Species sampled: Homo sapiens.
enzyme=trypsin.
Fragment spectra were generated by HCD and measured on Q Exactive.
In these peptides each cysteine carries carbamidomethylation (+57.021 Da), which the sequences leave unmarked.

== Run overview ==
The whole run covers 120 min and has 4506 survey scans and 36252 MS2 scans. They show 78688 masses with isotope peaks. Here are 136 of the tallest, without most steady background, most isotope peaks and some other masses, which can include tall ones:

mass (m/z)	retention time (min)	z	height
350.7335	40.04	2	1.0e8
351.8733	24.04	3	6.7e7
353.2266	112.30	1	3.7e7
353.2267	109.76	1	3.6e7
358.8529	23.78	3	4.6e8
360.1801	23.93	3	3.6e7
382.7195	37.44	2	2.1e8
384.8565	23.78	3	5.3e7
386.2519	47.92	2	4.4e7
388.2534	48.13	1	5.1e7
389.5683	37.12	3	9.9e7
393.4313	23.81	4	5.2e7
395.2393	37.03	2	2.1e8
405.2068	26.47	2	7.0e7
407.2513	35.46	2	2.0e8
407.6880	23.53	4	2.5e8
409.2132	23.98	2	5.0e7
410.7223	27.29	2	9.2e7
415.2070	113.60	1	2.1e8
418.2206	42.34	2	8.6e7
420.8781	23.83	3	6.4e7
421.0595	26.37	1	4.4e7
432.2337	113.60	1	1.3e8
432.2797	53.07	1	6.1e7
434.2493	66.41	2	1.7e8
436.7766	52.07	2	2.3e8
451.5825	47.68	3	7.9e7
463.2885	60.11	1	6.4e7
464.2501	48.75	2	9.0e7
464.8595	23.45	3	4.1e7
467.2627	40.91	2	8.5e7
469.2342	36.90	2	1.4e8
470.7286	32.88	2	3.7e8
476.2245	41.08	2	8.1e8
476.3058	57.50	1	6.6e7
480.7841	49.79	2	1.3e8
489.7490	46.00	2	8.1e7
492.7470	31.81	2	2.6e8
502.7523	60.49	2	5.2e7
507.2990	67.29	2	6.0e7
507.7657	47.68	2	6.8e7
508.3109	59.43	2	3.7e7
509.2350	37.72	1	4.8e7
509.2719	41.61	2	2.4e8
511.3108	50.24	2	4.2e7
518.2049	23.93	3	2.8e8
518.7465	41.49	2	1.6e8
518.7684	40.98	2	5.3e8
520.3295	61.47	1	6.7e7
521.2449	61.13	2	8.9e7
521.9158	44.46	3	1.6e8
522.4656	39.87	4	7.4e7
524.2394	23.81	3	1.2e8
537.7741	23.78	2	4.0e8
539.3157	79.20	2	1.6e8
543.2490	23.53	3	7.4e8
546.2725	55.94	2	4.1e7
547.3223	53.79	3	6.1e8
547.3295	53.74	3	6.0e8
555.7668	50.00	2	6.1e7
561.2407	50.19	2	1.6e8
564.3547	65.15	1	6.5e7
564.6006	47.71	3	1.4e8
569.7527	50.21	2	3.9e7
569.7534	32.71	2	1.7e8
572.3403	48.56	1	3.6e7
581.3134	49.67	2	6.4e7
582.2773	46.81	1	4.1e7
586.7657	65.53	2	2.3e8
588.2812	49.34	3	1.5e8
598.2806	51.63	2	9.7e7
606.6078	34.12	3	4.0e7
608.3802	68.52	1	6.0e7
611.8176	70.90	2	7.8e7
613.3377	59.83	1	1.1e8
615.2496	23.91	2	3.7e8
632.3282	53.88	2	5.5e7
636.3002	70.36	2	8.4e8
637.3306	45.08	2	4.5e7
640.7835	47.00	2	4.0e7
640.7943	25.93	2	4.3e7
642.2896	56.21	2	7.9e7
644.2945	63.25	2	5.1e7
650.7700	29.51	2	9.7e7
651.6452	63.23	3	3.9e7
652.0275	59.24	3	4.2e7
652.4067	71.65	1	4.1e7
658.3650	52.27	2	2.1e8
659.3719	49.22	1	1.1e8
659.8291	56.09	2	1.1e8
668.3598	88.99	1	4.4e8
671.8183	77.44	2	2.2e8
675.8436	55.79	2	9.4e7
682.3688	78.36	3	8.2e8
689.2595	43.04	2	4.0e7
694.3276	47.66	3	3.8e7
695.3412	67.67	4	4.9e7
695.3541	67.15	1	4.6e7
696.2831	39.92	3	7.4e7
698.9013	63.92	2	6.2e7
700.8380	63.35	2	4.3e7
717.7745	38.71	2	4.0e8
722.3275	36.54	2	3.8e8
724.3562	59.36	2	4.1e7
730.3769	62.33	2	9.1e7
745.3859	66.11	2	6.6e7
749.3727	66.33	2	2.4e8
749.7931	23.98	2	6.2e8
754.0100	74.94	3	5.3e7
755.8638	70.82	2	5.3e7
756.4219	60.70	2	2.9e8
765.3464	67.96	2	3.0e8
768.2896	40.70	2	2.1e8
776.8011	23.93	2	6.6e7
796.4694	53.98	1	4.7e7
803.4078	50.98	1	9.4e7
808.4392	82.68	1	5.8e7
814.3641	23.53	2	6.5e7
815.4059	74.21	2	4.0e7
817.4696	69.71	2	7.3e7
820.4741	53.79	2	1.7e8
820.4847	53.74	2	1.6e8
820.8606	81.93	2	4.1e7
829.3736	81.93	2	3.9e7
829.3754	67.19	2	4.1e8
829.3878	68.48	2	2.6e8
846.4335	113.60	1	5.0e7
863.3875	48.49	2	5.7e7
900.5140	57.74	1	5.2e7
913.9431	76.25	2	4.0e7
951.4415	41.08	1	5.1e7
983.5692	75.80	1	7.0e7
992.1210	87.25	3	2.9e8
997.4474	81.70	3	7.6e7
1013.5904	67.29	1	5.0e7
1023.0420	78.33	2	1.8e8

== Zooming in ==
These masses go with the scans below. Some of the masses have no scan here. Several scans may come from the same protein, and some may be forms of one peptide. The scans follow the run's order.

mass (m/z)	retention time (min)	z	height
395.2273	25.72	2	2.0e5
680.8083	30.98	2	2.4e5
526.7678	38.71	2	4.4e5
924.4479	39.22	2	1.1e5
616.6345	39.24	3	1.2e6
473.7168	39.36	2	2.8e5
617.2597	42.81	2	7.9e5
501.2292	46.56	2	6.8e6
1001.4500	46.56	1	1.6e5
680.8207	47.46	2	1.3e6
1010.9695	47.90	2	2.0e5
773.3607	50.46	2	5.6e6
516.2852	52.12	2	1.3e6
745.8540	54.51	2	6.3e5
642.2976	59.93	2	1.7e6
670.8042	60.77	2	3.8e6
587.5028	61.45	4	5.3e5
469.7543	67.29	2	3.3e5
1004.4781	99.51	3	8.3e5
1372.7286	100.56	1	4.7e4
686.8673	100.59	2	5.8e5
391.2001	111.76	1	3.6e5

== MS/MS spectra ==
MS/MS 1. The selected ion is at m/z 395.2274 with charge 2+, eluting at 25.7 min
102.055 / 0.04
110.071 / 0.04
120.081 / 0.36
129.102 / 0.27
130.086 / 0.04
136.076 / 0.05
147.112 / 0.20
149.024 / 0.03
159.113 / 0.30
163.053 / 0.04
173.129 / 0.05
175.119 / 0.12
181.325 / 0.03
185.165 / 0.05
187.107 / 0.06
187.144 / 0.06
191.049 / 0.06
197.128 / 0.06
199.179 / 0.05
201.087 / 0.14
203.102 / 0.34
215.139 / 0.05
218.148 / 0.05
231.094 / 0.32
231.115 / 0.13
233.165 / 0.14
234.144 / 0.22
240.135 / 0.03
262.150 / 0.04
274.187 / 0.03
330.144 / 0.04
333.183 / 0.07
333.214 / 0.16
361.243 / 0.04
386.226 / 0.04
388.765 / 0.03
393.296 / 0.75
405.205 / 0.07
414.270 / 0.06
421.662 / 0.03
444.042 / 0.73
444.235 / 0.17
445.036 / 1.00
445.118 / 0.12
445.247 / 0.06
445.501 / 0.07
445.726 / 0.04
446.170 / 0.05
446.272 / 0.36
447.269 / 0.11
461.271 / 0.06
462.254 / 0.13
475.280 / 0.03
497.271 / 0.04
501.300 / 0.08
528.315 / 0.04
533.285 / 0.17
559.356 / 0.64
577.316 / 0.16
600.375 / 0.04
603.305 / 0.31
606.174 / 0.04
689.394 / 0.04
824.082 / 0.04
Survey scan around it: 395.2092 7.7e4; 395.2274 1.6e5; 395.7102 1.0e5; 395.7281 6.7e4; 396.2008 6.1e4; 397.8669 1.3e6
First choice: TEIIASR (95%)
From: Annexin A5 (ANXA5, P08758)
Matched peaks:
imm(E) 102.06
y1 175.12
a2 203.10
b2 231.09
y2 262.15
y4 446.27
y5 559.36

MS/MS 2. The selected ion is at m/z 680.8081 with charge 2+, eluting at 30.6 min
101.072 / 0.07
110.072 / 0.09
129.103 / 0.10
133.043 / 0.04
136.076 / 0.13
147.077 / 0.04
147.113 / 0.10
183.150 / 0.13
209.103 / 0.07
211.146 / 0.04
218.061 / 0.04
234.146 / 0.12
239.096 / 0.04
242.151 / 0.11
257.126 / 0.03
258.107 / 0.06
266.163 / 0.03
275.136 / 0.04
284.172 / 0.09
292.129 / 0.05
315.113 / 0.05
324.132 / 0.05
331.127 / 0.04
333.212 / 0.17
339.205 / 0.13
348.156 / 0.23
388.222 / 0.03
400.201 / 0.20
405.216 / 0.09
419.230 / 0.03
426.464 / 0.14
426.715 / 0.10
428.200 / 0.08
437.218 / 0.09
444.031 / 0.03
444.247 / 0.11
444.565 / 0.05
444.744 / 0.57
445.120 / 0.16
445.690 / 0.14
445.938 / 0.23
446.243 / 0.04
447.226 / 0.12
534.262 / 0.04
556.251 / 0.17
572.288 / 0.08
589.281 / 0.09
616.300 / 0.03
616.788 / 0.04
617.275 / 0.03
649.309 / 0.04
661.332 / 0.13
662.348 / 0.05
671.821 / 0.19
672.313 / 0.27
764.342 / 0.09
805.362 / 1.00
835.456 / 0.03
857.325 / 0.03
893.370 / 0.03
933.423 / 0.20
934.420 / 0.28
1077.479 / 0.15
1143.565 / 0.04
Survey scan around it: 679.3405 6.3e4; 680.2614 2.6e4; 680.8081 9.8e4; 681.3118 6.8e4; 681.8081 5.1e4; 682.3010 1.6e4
First choice: CGPIQPATCNSR (40%)
From: Mucin-5B (MUC5B, Q9HC84), if the peptide is right
Matched peaks:
imm(Q) 101.07
a1 133.04
b2 218.06
b3 315.11
internal-PIQ 339.21
a4 400.20
b4 428.20
b5 556.25
y10 2+ 572.29
y7 805.36
y8 933.42
y10 1143.57

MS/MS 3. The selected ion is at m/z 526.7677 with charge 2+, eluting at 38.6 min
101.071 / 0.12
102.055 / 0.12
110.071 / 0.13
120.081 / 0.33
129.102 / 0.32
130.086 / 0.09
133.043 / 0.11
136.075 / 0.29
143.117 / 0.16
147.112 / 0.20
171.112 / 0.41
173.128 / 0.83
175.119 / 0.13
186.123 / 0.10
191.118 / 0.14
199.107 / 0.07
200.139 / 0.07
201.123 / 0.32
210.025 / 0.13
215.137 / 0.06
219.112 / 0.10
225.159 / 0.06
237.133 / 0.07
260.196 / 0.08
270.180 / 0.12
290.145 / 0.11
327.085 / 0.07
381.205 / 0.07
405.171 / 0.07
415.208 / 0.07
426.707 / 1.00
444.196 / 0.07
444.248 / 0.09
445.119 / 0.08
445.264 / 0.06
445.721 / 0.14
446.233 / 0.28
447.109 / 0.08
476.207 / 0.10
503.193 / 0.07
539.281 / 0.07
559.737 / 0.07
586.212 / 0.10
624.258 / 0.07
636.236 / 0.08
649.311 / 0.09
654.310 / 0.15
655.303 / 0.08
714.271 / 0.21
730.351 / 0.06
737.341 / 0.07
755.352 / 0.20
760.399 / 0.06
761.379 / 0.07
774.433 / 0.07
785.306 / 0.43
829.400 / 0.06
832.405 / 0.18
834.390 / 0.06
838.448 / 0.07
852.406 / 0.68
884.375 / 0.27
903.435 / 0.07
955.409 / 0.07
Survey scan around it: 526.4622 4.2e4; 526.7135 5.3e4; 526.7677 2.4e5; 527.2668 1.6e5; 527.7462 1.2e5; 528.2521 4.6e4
First choice: TVPTDFSSAK (99%)
From: Leukocyte surface antigen CD47 (CD47, Q08722)
Matched peaks:
imm(F) 120.08
y1-H2O 129.10
y1-NH3 130.09
y1 147.11
internal-PT-CO 171.11
a2 173.13
internal-PT 199.11
y2-H2O 200.14
b2 201.12
a3 270.18
y8 2+ 426.71
y5 539.28
y6 654.31
y7-H2O 737.34
y7 755.35
y8-H2O 834.39
y8 852.41

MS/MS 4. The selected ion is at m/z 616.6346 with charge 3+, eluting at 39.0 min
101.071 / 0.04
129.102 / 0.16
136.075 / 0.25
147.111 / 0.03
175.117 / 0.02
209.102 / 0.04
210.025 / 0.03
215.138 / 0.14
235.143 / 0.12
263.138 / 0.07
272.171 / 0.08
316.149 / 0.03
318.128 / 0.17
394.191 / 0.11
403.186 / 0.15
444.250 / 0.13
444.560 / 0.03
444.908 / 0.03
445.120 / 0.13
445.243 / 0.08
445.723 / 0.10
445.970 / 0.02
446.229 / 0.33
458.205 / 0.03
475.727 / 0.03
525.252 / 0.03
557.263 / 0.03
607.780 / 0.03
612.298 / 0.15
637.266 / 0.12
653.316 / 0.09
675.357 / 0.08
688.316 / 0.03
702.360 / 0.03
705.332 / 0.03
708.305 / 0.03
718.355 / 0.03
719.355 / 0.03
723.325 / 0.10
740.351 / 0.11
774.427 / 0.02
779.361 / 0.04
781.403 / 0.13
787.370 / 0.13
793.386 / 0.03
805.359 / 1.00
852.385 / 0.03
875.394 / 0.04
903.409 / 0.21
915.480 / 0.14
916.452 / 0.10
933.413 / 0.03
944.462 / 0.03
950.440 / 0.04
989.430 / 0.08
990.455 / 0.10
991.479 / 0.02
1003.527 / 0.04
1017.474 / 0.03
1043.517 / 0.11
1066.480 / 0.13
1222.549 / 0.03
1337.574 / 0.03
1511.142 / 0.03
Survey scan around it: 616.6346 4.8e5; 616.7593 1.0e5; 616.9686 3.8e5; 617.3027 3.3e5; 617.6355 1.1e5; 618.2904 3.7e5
First choice: VYKPCGPIQPATCNSR (90%)
From: Mucin-5B (MUC5B, Q9HC84)
Matched peaks:
imm(Q) 101.07
imm(Y) 136.08
y1 175.12
a2 235.14
b2 263.14
b5-NH3 2+ 316.15
y7 2+ 403.19
y8-H2O 2+ 458.21
y5 637.27
b6-NH3 688.32
b6 705.33
y6 708.31
y14 2+ 793.39
y7 805.36
b8 915.48
y8 933.41
b9 1043.52

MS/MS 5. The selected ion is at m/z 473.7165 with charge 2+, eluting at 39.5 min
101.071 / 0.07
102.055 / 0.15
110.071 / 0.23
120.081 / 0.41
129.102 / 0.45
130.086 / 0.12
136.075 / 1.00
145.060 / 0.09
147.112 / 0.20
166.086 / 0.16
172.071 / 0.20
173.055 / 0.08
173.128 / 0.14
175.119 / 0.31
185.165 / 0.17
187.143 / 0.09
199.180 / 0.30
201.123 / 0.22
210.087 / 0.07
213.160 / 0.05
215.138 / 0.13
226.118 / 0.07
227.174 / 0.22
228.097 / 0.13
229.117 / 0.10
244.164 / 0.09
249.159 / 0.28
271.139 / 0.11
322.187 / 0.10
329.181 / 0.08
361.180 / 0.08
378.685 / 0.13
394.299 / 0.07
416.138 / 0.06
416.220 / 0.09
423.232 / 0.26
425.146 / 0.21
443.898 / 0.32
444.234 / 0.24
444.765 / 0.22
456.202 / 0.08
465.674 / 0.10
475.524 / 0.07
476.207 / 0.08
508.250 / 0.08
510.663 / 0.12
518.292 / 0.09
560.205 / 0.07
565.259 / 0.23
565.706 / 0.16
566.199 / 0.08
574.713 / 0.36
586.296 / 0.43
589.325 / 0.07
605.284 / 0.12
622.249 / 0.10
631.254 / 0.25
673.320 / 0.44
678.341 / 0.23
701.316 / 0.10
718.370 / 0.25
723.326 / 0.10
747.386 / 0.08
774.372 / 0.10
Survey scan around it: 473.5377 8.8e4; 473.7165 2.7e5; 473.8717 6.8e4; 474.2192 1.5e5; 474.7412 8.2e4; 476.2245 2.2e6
First choice: DGTSYTFR (99%)
From: Mucin-5B (MUC5B, Q9HC84)
Matched peaks:
imm(F) 120.08
imm(Y) 136.08
a2 145.06
b2 173.06
y1 175.12
y2 322.19
y6-H2O 2+ 378.69
y3 423.23
y4 586.30
y5 673.32
y6 774.37

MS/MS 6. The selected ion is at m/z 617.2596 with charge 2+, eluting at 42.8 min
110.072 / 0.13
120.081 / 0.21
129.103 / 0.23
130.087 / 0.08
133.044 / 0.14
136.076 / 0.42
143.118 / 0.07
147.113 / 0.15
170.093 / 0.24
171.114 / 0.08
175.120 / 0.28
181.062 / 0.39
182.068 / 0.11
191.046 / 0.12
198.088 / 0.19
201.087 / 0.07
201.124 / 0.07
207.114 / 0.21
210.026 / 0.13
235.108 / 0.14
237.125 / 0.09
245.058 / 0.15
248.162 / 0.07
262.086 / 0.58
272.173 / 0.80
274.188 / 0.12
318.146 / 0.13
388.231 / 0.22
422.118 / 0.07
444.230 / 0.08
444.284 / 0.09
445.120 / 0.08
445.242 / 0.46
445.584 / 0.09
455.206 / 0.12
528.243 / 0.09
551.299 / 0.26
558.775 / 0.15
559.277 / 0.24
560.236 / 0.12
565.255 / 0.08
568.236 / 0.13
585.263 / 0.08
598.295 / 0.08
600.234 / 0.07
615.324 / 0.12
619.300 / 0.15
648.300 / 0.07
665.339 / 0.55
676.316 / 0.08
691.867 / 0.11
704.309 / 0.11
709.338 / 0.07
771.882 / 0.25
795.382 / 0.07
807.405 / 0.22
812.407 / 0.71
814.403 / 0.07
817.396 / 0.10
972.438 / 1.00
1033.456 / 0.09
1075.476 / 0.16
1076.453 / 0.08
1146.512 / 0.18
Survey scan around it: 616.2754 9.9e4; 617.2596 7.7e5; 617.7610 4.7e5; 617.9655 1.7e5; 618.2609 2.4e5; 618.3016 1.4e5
First choice: NM[Oxidation]CFNYNVR (99%)
From: Mucin-5B (MUC5B, Q9HC84)
Matched peaks:
imm(F) 120.08
imm(C(cam)) 133.04
imm(Y) 136.08
y1 175.12
b2-CH4SO 198.09
b2-NH3 245.06
b2 262.09
y2 274.19
y3 388.23
b3 422.12
y8-CH4SO 2+ 528.24
y4 551.30
y8 2+ 560.24
precursor-CH4SO 2+ 585.26
y5 665.34
y6-NH3 795.38
y6 812.41
y7 972.44

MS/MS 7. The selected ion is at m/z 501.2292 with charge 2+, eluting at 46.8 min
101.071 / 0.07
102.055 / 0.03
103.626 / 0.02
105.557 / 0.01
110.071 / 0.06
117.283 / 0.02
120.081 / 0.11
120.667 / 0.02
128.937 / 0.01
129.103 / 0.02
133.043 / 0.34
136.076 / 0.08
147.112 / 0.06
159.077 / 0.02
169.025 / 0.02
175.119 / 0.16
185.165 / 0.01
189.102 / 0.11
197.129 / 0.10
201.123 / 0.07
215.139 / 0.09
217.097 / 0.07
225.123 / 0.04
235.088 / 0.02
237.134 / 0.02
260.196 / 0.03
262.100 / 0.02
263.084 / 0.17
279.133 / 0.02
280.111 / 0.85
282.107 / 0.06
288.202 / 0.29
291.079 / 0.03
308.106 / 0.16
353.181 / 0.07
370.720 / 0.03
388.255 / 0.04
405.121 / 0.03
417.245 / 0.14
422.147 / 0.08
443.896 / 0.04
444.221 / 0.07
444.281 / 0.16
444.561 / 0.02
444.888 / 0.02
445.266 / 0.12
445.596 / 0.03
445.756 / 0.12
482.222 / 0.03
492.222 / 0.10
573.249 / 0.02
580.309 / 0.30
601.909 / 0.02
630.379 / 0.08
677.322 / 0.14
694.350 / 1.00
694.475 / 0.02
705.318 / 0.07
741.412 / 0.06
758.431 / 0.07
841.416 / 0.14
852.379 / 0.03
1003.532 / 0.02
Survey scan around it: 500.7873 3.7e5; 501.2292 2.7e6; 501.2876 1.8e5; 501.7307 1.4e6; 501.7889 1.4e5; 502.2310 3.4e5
First choice: CFNYEIR (99%)
From: Mucin-5B (MUC5B, Q9HC84)
Matched peaks:
imm(E) 102.06
imm(F) 120.08
a1 133.04
imm(Y) 136.08
y1 175.12
a2 280.11
y2 288.20
b2 308.11
b3-NH3 405.12
y3 417.25
b3 422.15
precursor-H2O 2+ 492.22
y4 580.31
y5-NH3 677.32
y5 694.35
y6 841.42

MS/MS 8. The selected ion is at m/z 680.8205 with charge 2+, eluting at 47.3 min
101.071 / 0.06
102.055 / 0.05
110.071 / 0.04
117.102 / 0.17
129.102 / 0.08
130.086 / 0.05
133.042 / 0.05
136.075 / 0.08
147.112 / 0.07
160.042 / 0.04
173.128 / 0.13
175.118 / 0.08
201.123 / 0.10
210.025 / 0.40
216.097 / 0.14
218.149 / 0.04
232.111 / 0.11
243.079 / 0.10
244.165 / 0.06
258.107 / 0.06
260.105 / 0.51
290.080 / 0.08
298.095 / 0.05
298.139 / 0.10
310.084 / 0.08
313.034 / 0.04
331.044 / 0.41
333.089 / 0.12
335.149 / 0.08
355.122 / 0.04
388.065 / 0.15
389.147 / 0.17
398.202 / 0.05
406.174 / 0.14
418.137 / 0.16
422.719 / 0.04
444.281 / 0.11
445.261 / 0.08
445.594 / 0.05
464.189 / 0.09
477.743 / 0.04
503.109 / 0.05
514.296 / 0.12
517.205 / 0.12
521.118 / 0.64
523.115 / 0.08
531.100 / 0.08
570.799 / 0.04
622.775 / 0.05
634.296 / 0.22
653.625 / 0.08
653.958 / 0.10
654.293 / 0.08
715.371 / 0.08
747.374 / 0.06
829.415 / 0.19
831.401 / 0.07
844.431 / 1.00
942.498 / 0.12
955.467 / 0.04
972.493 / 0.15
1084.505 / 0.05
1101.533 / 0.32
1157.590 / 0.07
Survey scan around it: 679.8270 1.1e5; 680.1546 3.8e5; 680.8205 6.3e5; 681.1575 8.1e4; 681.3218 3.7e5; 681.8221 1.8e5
First choice: VCEQPLGLECR (99%)
From: Mucin-5B (MUC5B, Q9HC84)
Matched peaks:
imm(Q) 101.07
imm(E) 102.06
imm(C(cam)) 133.04
y1 175.12
a2 232.11
b2 260.11
y2 335.15
b3 389.15
internal-CEQ 418.14
y7 2+ 422.72
y3 464.19
y8-H2O 2+ 477.74
b4 517.21
y10-NH3 2+ 622.78
y5 634.30
y6 747.37
y7 844.43
y8-NH3 955.47
y8 972.49
y9-NH3 1084.51
y9 1101.53

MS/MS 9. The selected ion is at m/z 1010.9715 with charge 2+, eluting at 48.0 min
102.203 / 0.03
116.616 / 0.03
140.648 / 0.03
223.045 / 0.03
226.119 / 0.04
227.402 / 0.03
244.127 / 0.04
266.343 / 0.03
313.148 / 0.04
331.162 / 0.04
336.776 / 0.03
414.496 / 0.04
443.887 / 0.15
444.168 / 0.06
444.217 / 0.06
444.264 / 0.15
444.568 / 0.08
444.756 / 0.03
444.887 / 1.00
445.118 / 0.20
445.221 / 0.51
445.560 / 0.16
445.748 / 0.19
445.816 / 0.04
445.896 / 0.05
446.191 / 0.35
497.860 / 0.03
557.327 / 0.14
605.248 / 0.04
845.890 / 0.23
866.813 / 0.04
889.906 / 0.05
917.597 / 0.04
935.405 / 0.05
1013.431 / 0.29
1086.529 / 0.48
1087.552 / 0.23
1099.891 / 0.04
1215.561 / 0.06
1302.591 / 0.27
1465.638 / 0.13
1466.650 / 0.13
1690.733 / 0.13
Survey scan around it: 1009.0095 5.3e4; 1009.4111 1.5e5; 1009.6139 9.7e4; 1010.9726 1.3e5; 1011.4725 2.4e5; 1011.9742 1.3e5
First choice: TAASPQYSEPESSEPLEAK (90%)
From: Radial spoke head protein 4 homolog A (RSPH4A, Q5TD94)
Matched peaks:
b3-H2O 226.12
b3 244.13
b4-H2O 313.15
b4 331.16
y5 557.33
internal-PQYSE 605.25
y15 2+ 845.89
b9 935.41
y10 1086.53
y11 1215.56
y12 1302.59

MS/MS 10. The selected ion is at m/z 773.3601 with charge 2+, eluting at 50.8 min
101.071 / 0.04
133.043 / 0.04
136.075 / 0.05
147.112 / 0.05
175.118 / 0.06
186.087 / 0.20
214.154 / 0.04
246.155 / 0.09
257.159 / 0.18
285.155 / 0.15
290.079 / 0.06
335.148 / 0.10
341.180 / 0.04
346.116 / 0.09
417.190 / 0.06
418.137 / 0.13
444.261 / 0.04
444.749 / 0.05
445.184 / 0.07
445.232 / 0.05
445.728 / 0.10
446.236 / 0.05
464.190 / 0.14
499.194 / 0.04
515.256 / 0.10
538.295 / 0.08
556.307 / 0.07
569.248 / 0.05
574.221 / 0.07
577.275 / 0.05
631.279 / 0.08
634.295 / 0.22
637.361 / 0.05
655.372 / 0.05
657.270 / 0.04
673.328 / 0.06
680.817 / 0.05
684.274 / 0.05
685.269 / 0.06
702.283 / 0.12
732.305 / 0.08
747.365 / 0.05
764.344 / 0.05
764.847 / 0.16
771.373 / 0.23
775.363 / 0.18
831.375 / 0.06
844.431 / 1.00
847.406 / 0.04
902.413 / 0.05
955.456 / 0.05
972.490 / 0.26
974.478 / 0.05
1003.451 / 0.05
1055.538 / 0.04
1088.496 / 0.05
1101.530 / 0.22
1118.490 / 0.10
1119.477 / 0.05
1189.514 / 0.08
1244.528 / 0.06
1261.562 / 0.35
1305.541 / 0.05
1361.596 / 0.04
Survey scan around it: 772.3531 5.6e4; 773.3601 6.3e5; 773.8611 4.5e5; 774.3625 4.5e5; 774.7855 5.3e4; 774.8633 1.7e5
Compared with scan 8, the neutral mass is about 185.08 Da heavier. The peaks in common include that scan's y1, y2, y3, y5, y7, y8 and y9. Moved by the same mass: scan 8's b2 to 445.18 (b5 here), b3 to 574.22 (b6 here), b4 to 702.28 (b7 here).
First choice: GGAVCEQPLGLECR (99%)
From: Mucin-5B (MUC5B, Q9HC84)
Matched peaks:
imm(Q) 101.07
imm(C(cam)) 133.04
y1 175.12
b3 186.09
a4 257.16
b4 285.16
internal-CE 290.08
y2 335.15
a5 417.19
internal-CEQ 418.14
b5 445.18
y3 464.19
b6 574.22
y4 577.28
y10 2+ 631.28
y5 634.30
y11 2+ 680.82
b7-H2O 684.27
b7 702.28
precursor-NH3 2+ 764.85
y7 844.43
y8-NH3 955.46
y8 972.49
y9 1101.53
y10-NH3 1244.53
y10 1261.56

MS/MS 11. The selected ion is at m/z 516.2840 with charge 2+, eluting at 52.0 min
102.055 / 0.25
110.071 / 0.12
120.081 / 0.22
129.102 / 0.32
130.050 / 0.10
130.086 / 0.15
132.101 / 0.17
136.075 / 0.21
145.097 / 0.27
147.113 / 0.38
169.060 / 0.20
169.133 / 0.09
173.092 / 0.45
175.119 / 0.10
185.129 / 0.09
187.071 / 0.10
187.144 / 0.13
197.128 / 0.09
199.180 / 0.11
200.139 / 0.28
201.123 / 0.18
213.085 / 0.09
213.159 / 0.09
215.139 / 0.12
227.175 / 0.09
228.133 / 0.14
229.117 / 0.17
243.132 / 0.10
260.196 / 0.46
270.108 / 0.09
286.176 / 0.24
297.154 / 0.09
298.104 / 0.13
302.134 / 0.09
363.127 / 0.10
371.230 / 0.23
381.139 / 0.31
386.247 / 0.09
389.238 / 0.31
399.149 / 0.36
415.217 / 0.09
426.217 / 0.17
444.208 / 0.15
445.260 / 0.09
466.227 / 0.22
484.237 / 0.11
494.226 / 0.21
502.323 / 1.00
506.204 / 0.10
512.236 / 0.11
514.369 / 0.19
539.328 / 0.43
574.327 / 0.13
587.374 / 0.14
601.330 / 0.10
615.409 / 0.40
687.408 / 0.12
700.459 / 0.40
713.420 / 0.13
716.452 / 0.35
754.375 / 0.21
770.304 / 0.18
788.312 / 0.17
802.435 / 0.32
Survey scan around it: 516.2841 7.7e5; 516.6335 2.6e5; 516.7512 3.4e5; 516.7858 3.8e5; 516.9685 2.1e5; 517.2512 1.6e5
First choice: EGETIIELK (99%)
From: Leukocyte surface antigen CD47 (CD47, Q08722)
Matched peaks:
a1 102.06
y1-H2O 129.10
y1-NH3 130.09
y1 147.11
b2-H2O 169.06
b2 187.07
y2 260.20
b3-H2O 298.10
y3-H2O 371.23
y3 389.24
b4-H2O 399.15
y4 502.32
b5-H2O 512.24
y5 615.41
y6 716.45

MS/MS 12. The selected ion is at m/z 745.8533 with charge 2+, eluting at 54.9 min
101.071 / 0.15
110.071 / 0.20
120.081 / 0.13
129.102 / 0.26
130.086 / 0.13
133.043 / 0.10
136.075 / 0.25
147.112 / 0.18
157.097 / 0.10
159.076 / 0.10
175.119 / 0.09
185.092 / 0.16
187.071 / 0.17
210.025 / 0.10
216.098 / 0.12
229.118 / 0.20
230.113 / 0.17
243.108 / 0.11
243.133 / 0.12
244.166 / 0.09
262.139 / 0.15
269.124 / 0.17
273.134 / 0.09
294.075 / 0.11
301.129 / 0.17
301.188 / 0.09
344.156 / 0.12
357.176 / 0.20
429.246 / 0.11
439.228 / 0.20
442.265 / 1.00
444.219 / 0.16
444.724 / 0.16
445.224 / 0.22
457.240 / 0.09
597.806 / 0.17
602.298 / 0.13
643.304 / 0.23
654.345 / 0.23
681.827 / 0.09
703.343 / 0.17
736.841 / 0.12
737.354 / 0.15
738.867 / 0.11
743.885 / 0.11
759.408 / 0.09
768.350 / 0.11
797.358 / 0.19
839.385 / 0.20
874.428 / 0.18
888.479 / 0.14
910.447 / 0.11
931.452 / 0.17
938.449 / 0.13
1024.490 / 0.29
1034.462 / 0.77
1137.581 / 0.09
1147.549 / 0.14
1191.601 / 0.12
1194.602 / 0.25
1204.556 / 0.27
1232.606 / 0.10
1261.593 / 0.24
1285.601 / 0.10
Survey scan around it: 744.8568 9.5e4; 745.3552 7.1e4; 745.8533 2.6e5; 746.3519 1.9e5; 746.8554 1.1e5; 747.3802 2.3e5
First choice: ATGGLCDLTCPPTK (95%); else AGTGLCDLTCPPTK (5%)
The peaks leave doubt about the order of one residue pair.
From: Mucin-5B (MUC5B, Q9HC84)
Matched peaks (first sequence):
y1-H2O 129.10
y1-NH3 130.09
imm(C(cam)) 133.04
y1 147.11
internal-TGG 216.10
b3 230.11
b4-H2O 269.12
y4 442.27
y5 602.30
y6 703.34
precursor-H2O 2+ 736.84
y8 931.45
y10 1204.56
y11 1261.59

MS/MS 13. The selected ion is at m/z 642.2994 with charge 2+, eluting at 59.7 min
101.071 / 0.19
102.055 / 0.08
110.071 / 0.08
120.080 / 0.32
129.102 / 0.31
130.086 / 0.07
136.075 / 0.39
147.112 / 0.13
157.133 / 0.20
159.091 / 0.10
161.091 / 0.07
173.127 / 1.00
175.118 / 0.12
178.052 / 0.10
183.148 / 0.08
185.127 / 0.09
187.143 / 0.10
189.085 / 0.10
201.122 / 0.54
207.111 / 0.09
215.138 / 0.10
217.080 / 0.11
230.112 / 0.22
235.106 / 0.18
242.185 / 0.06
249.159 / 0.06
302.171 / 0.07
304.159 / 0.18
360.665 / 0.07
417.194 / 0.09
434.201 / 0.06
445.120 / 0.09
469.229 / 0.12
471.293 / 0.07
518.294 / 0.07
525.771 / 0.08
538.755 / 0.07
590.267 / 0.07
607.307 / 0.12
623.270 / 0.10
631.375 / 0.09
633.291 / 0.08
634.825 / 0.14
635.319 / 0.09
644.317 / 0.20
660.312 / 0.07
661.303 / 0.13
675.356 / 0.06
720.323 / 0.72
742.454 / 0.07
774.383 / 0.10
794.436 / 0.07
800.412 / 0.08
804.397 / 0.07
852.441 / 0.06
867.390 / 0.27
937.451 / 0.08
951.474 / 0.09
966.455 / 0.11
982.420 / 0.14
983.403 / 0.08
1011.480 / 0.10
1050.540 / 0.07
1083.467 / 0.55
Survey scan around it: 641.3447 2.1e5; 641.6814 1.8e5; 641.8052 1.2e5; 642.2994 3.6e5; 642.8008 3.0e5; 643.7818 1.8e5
First choice: TVTDFPGFDER (99%)
From: Annexin A5 (ANXA5, P08758)
Matched peaks:
imm(E) 102.06
imm(F) 120.08
a2 173.13
y1 175.12
internal-TD-CO 189.09
b2 201.12
internal-TD 217.08
b3 302.17
y2 304.16
y6 2+ 360.67
b4 417.19
y7 2+ 434.20
y5 623.27
precursor-H2O 2+ 633.29
y6 720.32
y7 867.39
y8 982.42
y9 1083.47

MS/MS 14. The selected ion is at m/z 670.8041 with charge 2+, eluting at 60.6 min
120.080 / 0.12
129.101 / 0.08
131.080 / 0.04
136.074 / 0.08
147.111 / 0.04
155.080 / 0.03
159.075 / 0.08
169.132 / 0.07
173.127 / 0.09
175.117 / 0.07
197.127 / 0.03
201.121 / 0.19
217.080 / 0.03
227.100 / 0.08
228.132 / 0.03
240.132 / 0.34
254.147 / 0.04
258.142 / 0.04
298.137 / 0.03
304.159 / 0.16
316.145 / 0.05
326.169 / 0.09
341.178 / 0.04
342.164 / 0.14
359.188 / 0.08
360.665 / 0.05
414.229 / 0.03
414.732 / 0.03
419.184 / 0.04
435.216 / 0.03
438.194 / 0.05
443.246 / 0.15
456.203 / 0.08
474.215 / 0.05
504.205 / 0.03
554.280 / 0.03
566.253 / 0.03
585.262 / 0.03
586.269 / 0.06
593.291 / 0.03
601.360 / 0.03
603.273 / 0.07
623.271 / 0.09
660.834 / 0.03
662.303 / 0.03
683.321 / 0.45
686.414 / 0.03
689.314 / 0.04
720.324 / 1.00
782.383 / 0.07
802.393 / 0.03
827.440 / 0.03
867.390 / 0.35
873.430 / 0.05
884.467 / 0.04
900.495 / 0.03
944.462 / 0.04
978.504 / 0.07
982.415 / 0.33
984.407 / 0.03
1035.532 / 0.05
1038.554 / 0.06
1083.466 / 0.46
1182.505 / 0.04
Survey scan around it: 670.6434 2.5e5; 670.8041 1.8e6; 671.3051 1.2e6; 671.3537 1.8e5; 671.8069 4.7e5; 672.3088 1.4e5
Relative to scan 13, this peptide measures about 57.01 Da heavier. Shared peaks include scan 13's y1, y2, y5, y6, y6 2+, y7, y8 and y9. Shifted by that mass: that scan's b3 to 359.19 (b4 here), b4 to 474.22 (b5 here).
First choice: GTVTDFPGFDER (99%)
From: Annexin A5 (ANXA5, P08758)
Matched peaks:
imm(F) 120.08
a2 131.08
internal-PG 155.08
b2 159.08
internal-TV-CO 173.13
y1 175.12
internal-TV 201.12
internal-TD 217.08
b3-H2O 240.13
b3 258.14
internal-VTD-H2O 298.14
y2 304.16
internal-VTD 316.15
b4-H2O 341.18
b4 359.19
y6 2+ 360.67
y3 419.18
b5-H2O 456.20
b5 474.22
y4 566.25
b6-H2O 603.27
y5 623.27
y6 720.32
y7 867.39
y8 982.42
y9 1083.47

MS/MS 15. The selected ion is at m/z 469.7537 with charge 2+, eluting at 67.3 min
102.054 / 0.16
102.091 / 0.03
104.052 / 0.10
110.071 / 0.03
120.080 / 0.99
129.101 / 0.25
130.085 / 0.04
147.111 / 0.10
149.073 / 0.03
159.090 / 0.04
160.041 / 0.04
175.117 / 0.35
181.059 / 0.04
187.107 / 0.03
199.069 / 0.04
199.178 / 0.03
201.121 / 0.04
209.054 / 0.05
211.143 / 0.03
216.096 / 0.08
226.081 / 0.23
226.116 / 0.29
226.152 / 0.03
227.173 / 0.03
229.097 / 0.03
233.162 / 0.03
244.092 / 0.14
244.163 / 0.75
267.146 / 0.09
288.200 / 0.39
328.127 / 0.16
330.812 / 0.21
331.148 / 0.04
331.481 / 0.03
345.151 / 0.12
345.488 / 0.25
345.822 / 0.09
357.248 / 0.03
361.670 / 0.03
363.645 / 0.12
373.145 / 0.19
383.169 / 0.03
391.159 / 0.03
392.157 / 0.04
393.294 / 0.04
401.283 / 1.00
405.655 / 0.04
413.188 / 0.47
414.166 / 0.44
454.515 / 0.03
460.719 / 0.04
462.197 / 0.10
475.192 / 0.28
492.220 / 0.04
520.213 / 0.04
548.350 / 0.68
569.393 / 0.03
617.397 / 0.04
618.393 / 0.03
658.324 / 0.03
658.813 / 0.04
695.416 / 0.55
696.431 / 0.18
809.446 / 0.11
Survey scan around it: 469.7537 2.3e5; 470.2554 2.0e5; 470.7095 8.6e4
First choice: ENFFILR (50%); else ENFFLLR (50%)
I/L variants: identical fragment masses.
From: Actin-related protein 2/3 complex subunit 4 (ARPC4, P59998) (or a close relative)
Matched peaks (first sequence):
a1 102.05
imm(F) 120.08
y1 175.12
internal-IL-CO 199.18
a2 216.10
b2-H2O 226.08
internal-IL 227.17
b2 244.09
y2 288.20
b3-H2O 373.15
b3 391.16
y3 401.28
b4-H2O 520.21
y4 548.35
y5 695.42

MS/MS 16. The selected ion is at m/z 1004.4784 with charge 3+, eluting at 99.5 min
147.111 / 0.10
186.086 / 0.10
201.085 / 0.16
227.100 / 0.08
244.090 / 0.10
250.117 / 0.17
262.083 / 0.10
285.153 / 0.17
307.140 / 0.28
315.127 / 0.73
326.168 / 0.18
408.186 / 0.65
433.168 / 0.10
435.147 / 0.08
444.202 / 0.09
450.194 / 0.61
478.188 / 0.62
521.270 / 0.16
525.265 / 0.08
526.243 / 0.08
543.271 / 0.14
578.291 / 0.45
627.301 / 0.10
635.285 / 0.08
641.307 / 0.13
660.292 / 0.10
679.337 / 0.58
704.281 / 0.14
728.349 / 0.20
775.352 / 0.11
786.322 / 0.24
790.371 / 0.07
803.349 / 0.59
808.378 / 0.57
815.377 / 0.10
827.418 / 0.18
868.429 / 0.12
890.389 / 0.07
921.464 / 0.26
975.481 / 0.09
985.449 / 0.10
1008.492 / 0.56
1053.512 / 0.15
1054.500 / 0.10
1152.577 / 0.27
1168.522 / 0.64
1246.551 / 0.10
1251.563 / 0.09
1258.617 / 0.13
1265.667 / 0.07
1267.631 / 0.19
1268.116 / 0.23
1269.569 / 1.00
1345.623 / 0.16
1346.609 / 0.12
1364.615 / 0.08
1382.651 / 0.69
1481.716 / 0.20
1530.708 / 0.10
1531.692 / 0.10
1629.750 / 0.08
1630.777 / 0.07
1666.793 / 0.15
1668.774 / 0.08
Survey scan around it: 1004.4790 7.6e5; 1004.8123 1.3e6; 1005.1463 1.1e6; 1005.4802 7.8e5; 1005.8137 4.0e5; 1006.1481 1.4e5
First choice: AENYPEVSIDQVGQVLTCSLETGLTCK (99%)
From: Mucin-5B (MUC5B, Q9HC84)
Matched peaks:
y1 147.11
internal-GQ 186.09
b2 201.09
internal-PE 227.10
internal-EN 244.09
internal-TC 262.08
internal-QVG 285.15
y2 307.14
b3 315.13
internal-PEV 326.17
y3 408.19
internal-SIDQ 444.20
a4 450.19
b4 478.19
y4 521.27
y5 578.29
y11 2+ 635.29
internal-PEVSID 641.31
y6 679.34
b6 704.28
a7 775.35
b7-NH3 786.32
y7-H2O 790.37
b7 803.35
y7 808.38
y8 921.46
b9-H2O 985.45
y9 1008.49
y10 1168.52
b11 1246.55
y11-H2O 1251.56
y23-H2O 2+ 1258.62
y11 1269.57
b12 1345.62
y12 1382.65
y13 1481.72
b15 1629.75
y15 1666.79

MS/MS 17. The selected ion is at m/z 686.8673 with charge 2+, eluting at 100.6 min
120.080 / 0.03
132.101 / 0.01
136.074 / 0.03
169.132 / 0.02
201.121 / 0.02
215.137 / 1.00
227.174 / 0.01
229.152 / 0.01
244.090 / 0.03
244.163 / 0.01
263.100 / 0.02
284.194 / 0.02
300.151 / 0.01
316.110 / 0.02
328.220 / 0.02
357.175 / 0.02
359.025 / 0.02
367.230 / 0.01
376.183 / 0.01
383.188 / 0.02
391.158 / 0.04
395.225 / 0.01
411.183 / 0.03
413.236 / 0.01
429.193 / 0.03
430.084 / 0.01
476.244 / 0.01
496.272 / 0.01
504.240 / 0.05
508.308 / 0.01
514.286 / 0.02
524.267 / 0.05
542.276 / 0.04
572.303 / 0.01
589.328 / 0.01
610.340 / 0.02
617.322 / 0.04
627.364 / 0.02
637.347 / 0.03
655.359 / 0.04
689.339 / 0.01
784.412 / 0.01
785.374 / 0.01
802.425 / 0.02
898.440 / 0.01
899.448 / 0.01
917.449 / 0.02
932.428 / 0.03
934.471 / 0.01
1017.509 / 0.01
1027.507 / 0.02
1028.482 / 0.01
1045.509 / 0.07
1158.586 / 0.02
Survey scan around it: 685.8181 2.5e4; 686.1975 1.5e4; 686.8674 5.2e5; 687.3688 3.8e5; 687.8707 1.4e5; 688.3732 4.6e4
First choice: EEGLILFDQIPV (99%)
From: Mucin-5B (MUC5B, Q9HC84)
Matched peaks:
imm(F) 120.08
y2 215.14
internal-LI 227.17
internal-DQ 244.09
internal-FD 263.10
internal-GLI 284.19
internal-EGL 300.15
b3 316.11
y3 328.22
internal-DQI 357.18
internal-LFD 376.18
internal-FDQ 391.16
b4-H2O 411.18
internal-EGLI 413.24
b4 429.19
internal-LFDQ 504.24
b5-H2O 524.27
b5 542.28
a6 627.36
b6-H2O 637.35
b6 655.36
b7-H2O 784.41
b7 802.43
b8-H2O 899.45
b8 917.45
a9 1017.51
b9-H2O 1027.51
b9-NH3 1028.48
b9 1045.51
b10 1158.59

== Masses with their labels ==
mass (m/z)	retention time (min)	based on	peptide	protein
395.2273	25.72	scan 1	TEIIASR	ANXA5
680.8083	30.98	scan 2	CGPIQPATCNSR (only a guess)	MUC5B, if the peptide is right
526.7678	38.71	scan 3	TVPTDFSSAK	CD47
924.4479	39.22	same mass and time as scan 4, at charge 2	VYKPCGPIQPATCNSR	MUC5B
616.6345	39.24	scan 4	VYKPCGPIQPATCNSR	MUC5B
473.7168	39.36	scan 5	DGTSYTFR	MUC5B
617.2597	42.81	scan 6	NM[Oxidation]CFNYNVR	MUC5B
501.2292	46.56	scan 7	CFNYEIR	MUC5B
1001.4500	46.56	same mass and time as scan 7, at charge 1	CFNYEIR	MUC5B
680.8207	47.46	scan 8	VCEQPLGLECR	MUC5B
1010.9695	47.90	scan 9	TAASPQYSEPESSEPLEAK	RSPH4A
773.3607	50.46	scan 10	GGAVCEQPLGLECR	MUC5B
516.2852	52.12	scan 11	EGETIIELK	CD47
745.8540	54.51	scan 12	ATGGLCDLTCPPTK	MUC5B
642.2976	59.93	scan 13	TVTDFPGFDER	ANXA5
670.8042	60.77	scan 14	GTVTDFPGFDER	ANXA5
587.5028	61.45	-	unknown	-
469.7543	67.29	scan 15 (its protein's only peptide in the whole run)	ENFFILR (I or L uncertain)	ARPC4 (or a close relative) (rests on one peptide)
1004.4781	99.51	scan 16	AENYPEVSIDQVGQVLTCSLETGLTCK	MUC5B
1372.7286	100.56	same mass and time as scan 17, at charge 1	EEGLILFDQIPV	MUC5B
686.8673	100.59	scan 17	EEGLILFDQIPV	MUC5B
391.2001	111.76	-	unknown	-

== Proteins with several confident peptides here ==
- Scans 1, 13 and 14: 3 peptides of Annexin A5 (ANXA5, P08758). These scans cover residues 7-18 and 111-117 of its 320 residues.
- Scans 3 and 11: 2 peptides of Leukocyte surface antigen CD47 (CD47, Q08722). These scans cover residues 76-85 and 122-130 of its 323 residues.
- Scans 4, 5, 6, 7, 8, 10, 12, 16 and 17: 9 peptides of Mucin-5B (MUC5B, Q9HC84). These scans cover residues 1832-1858, 1867-1875, 2348-2361, 2399-2405, 5087-5094, 5156-5167 and 5350-5379 of its 5762 residues. Scan 2 may belong here too.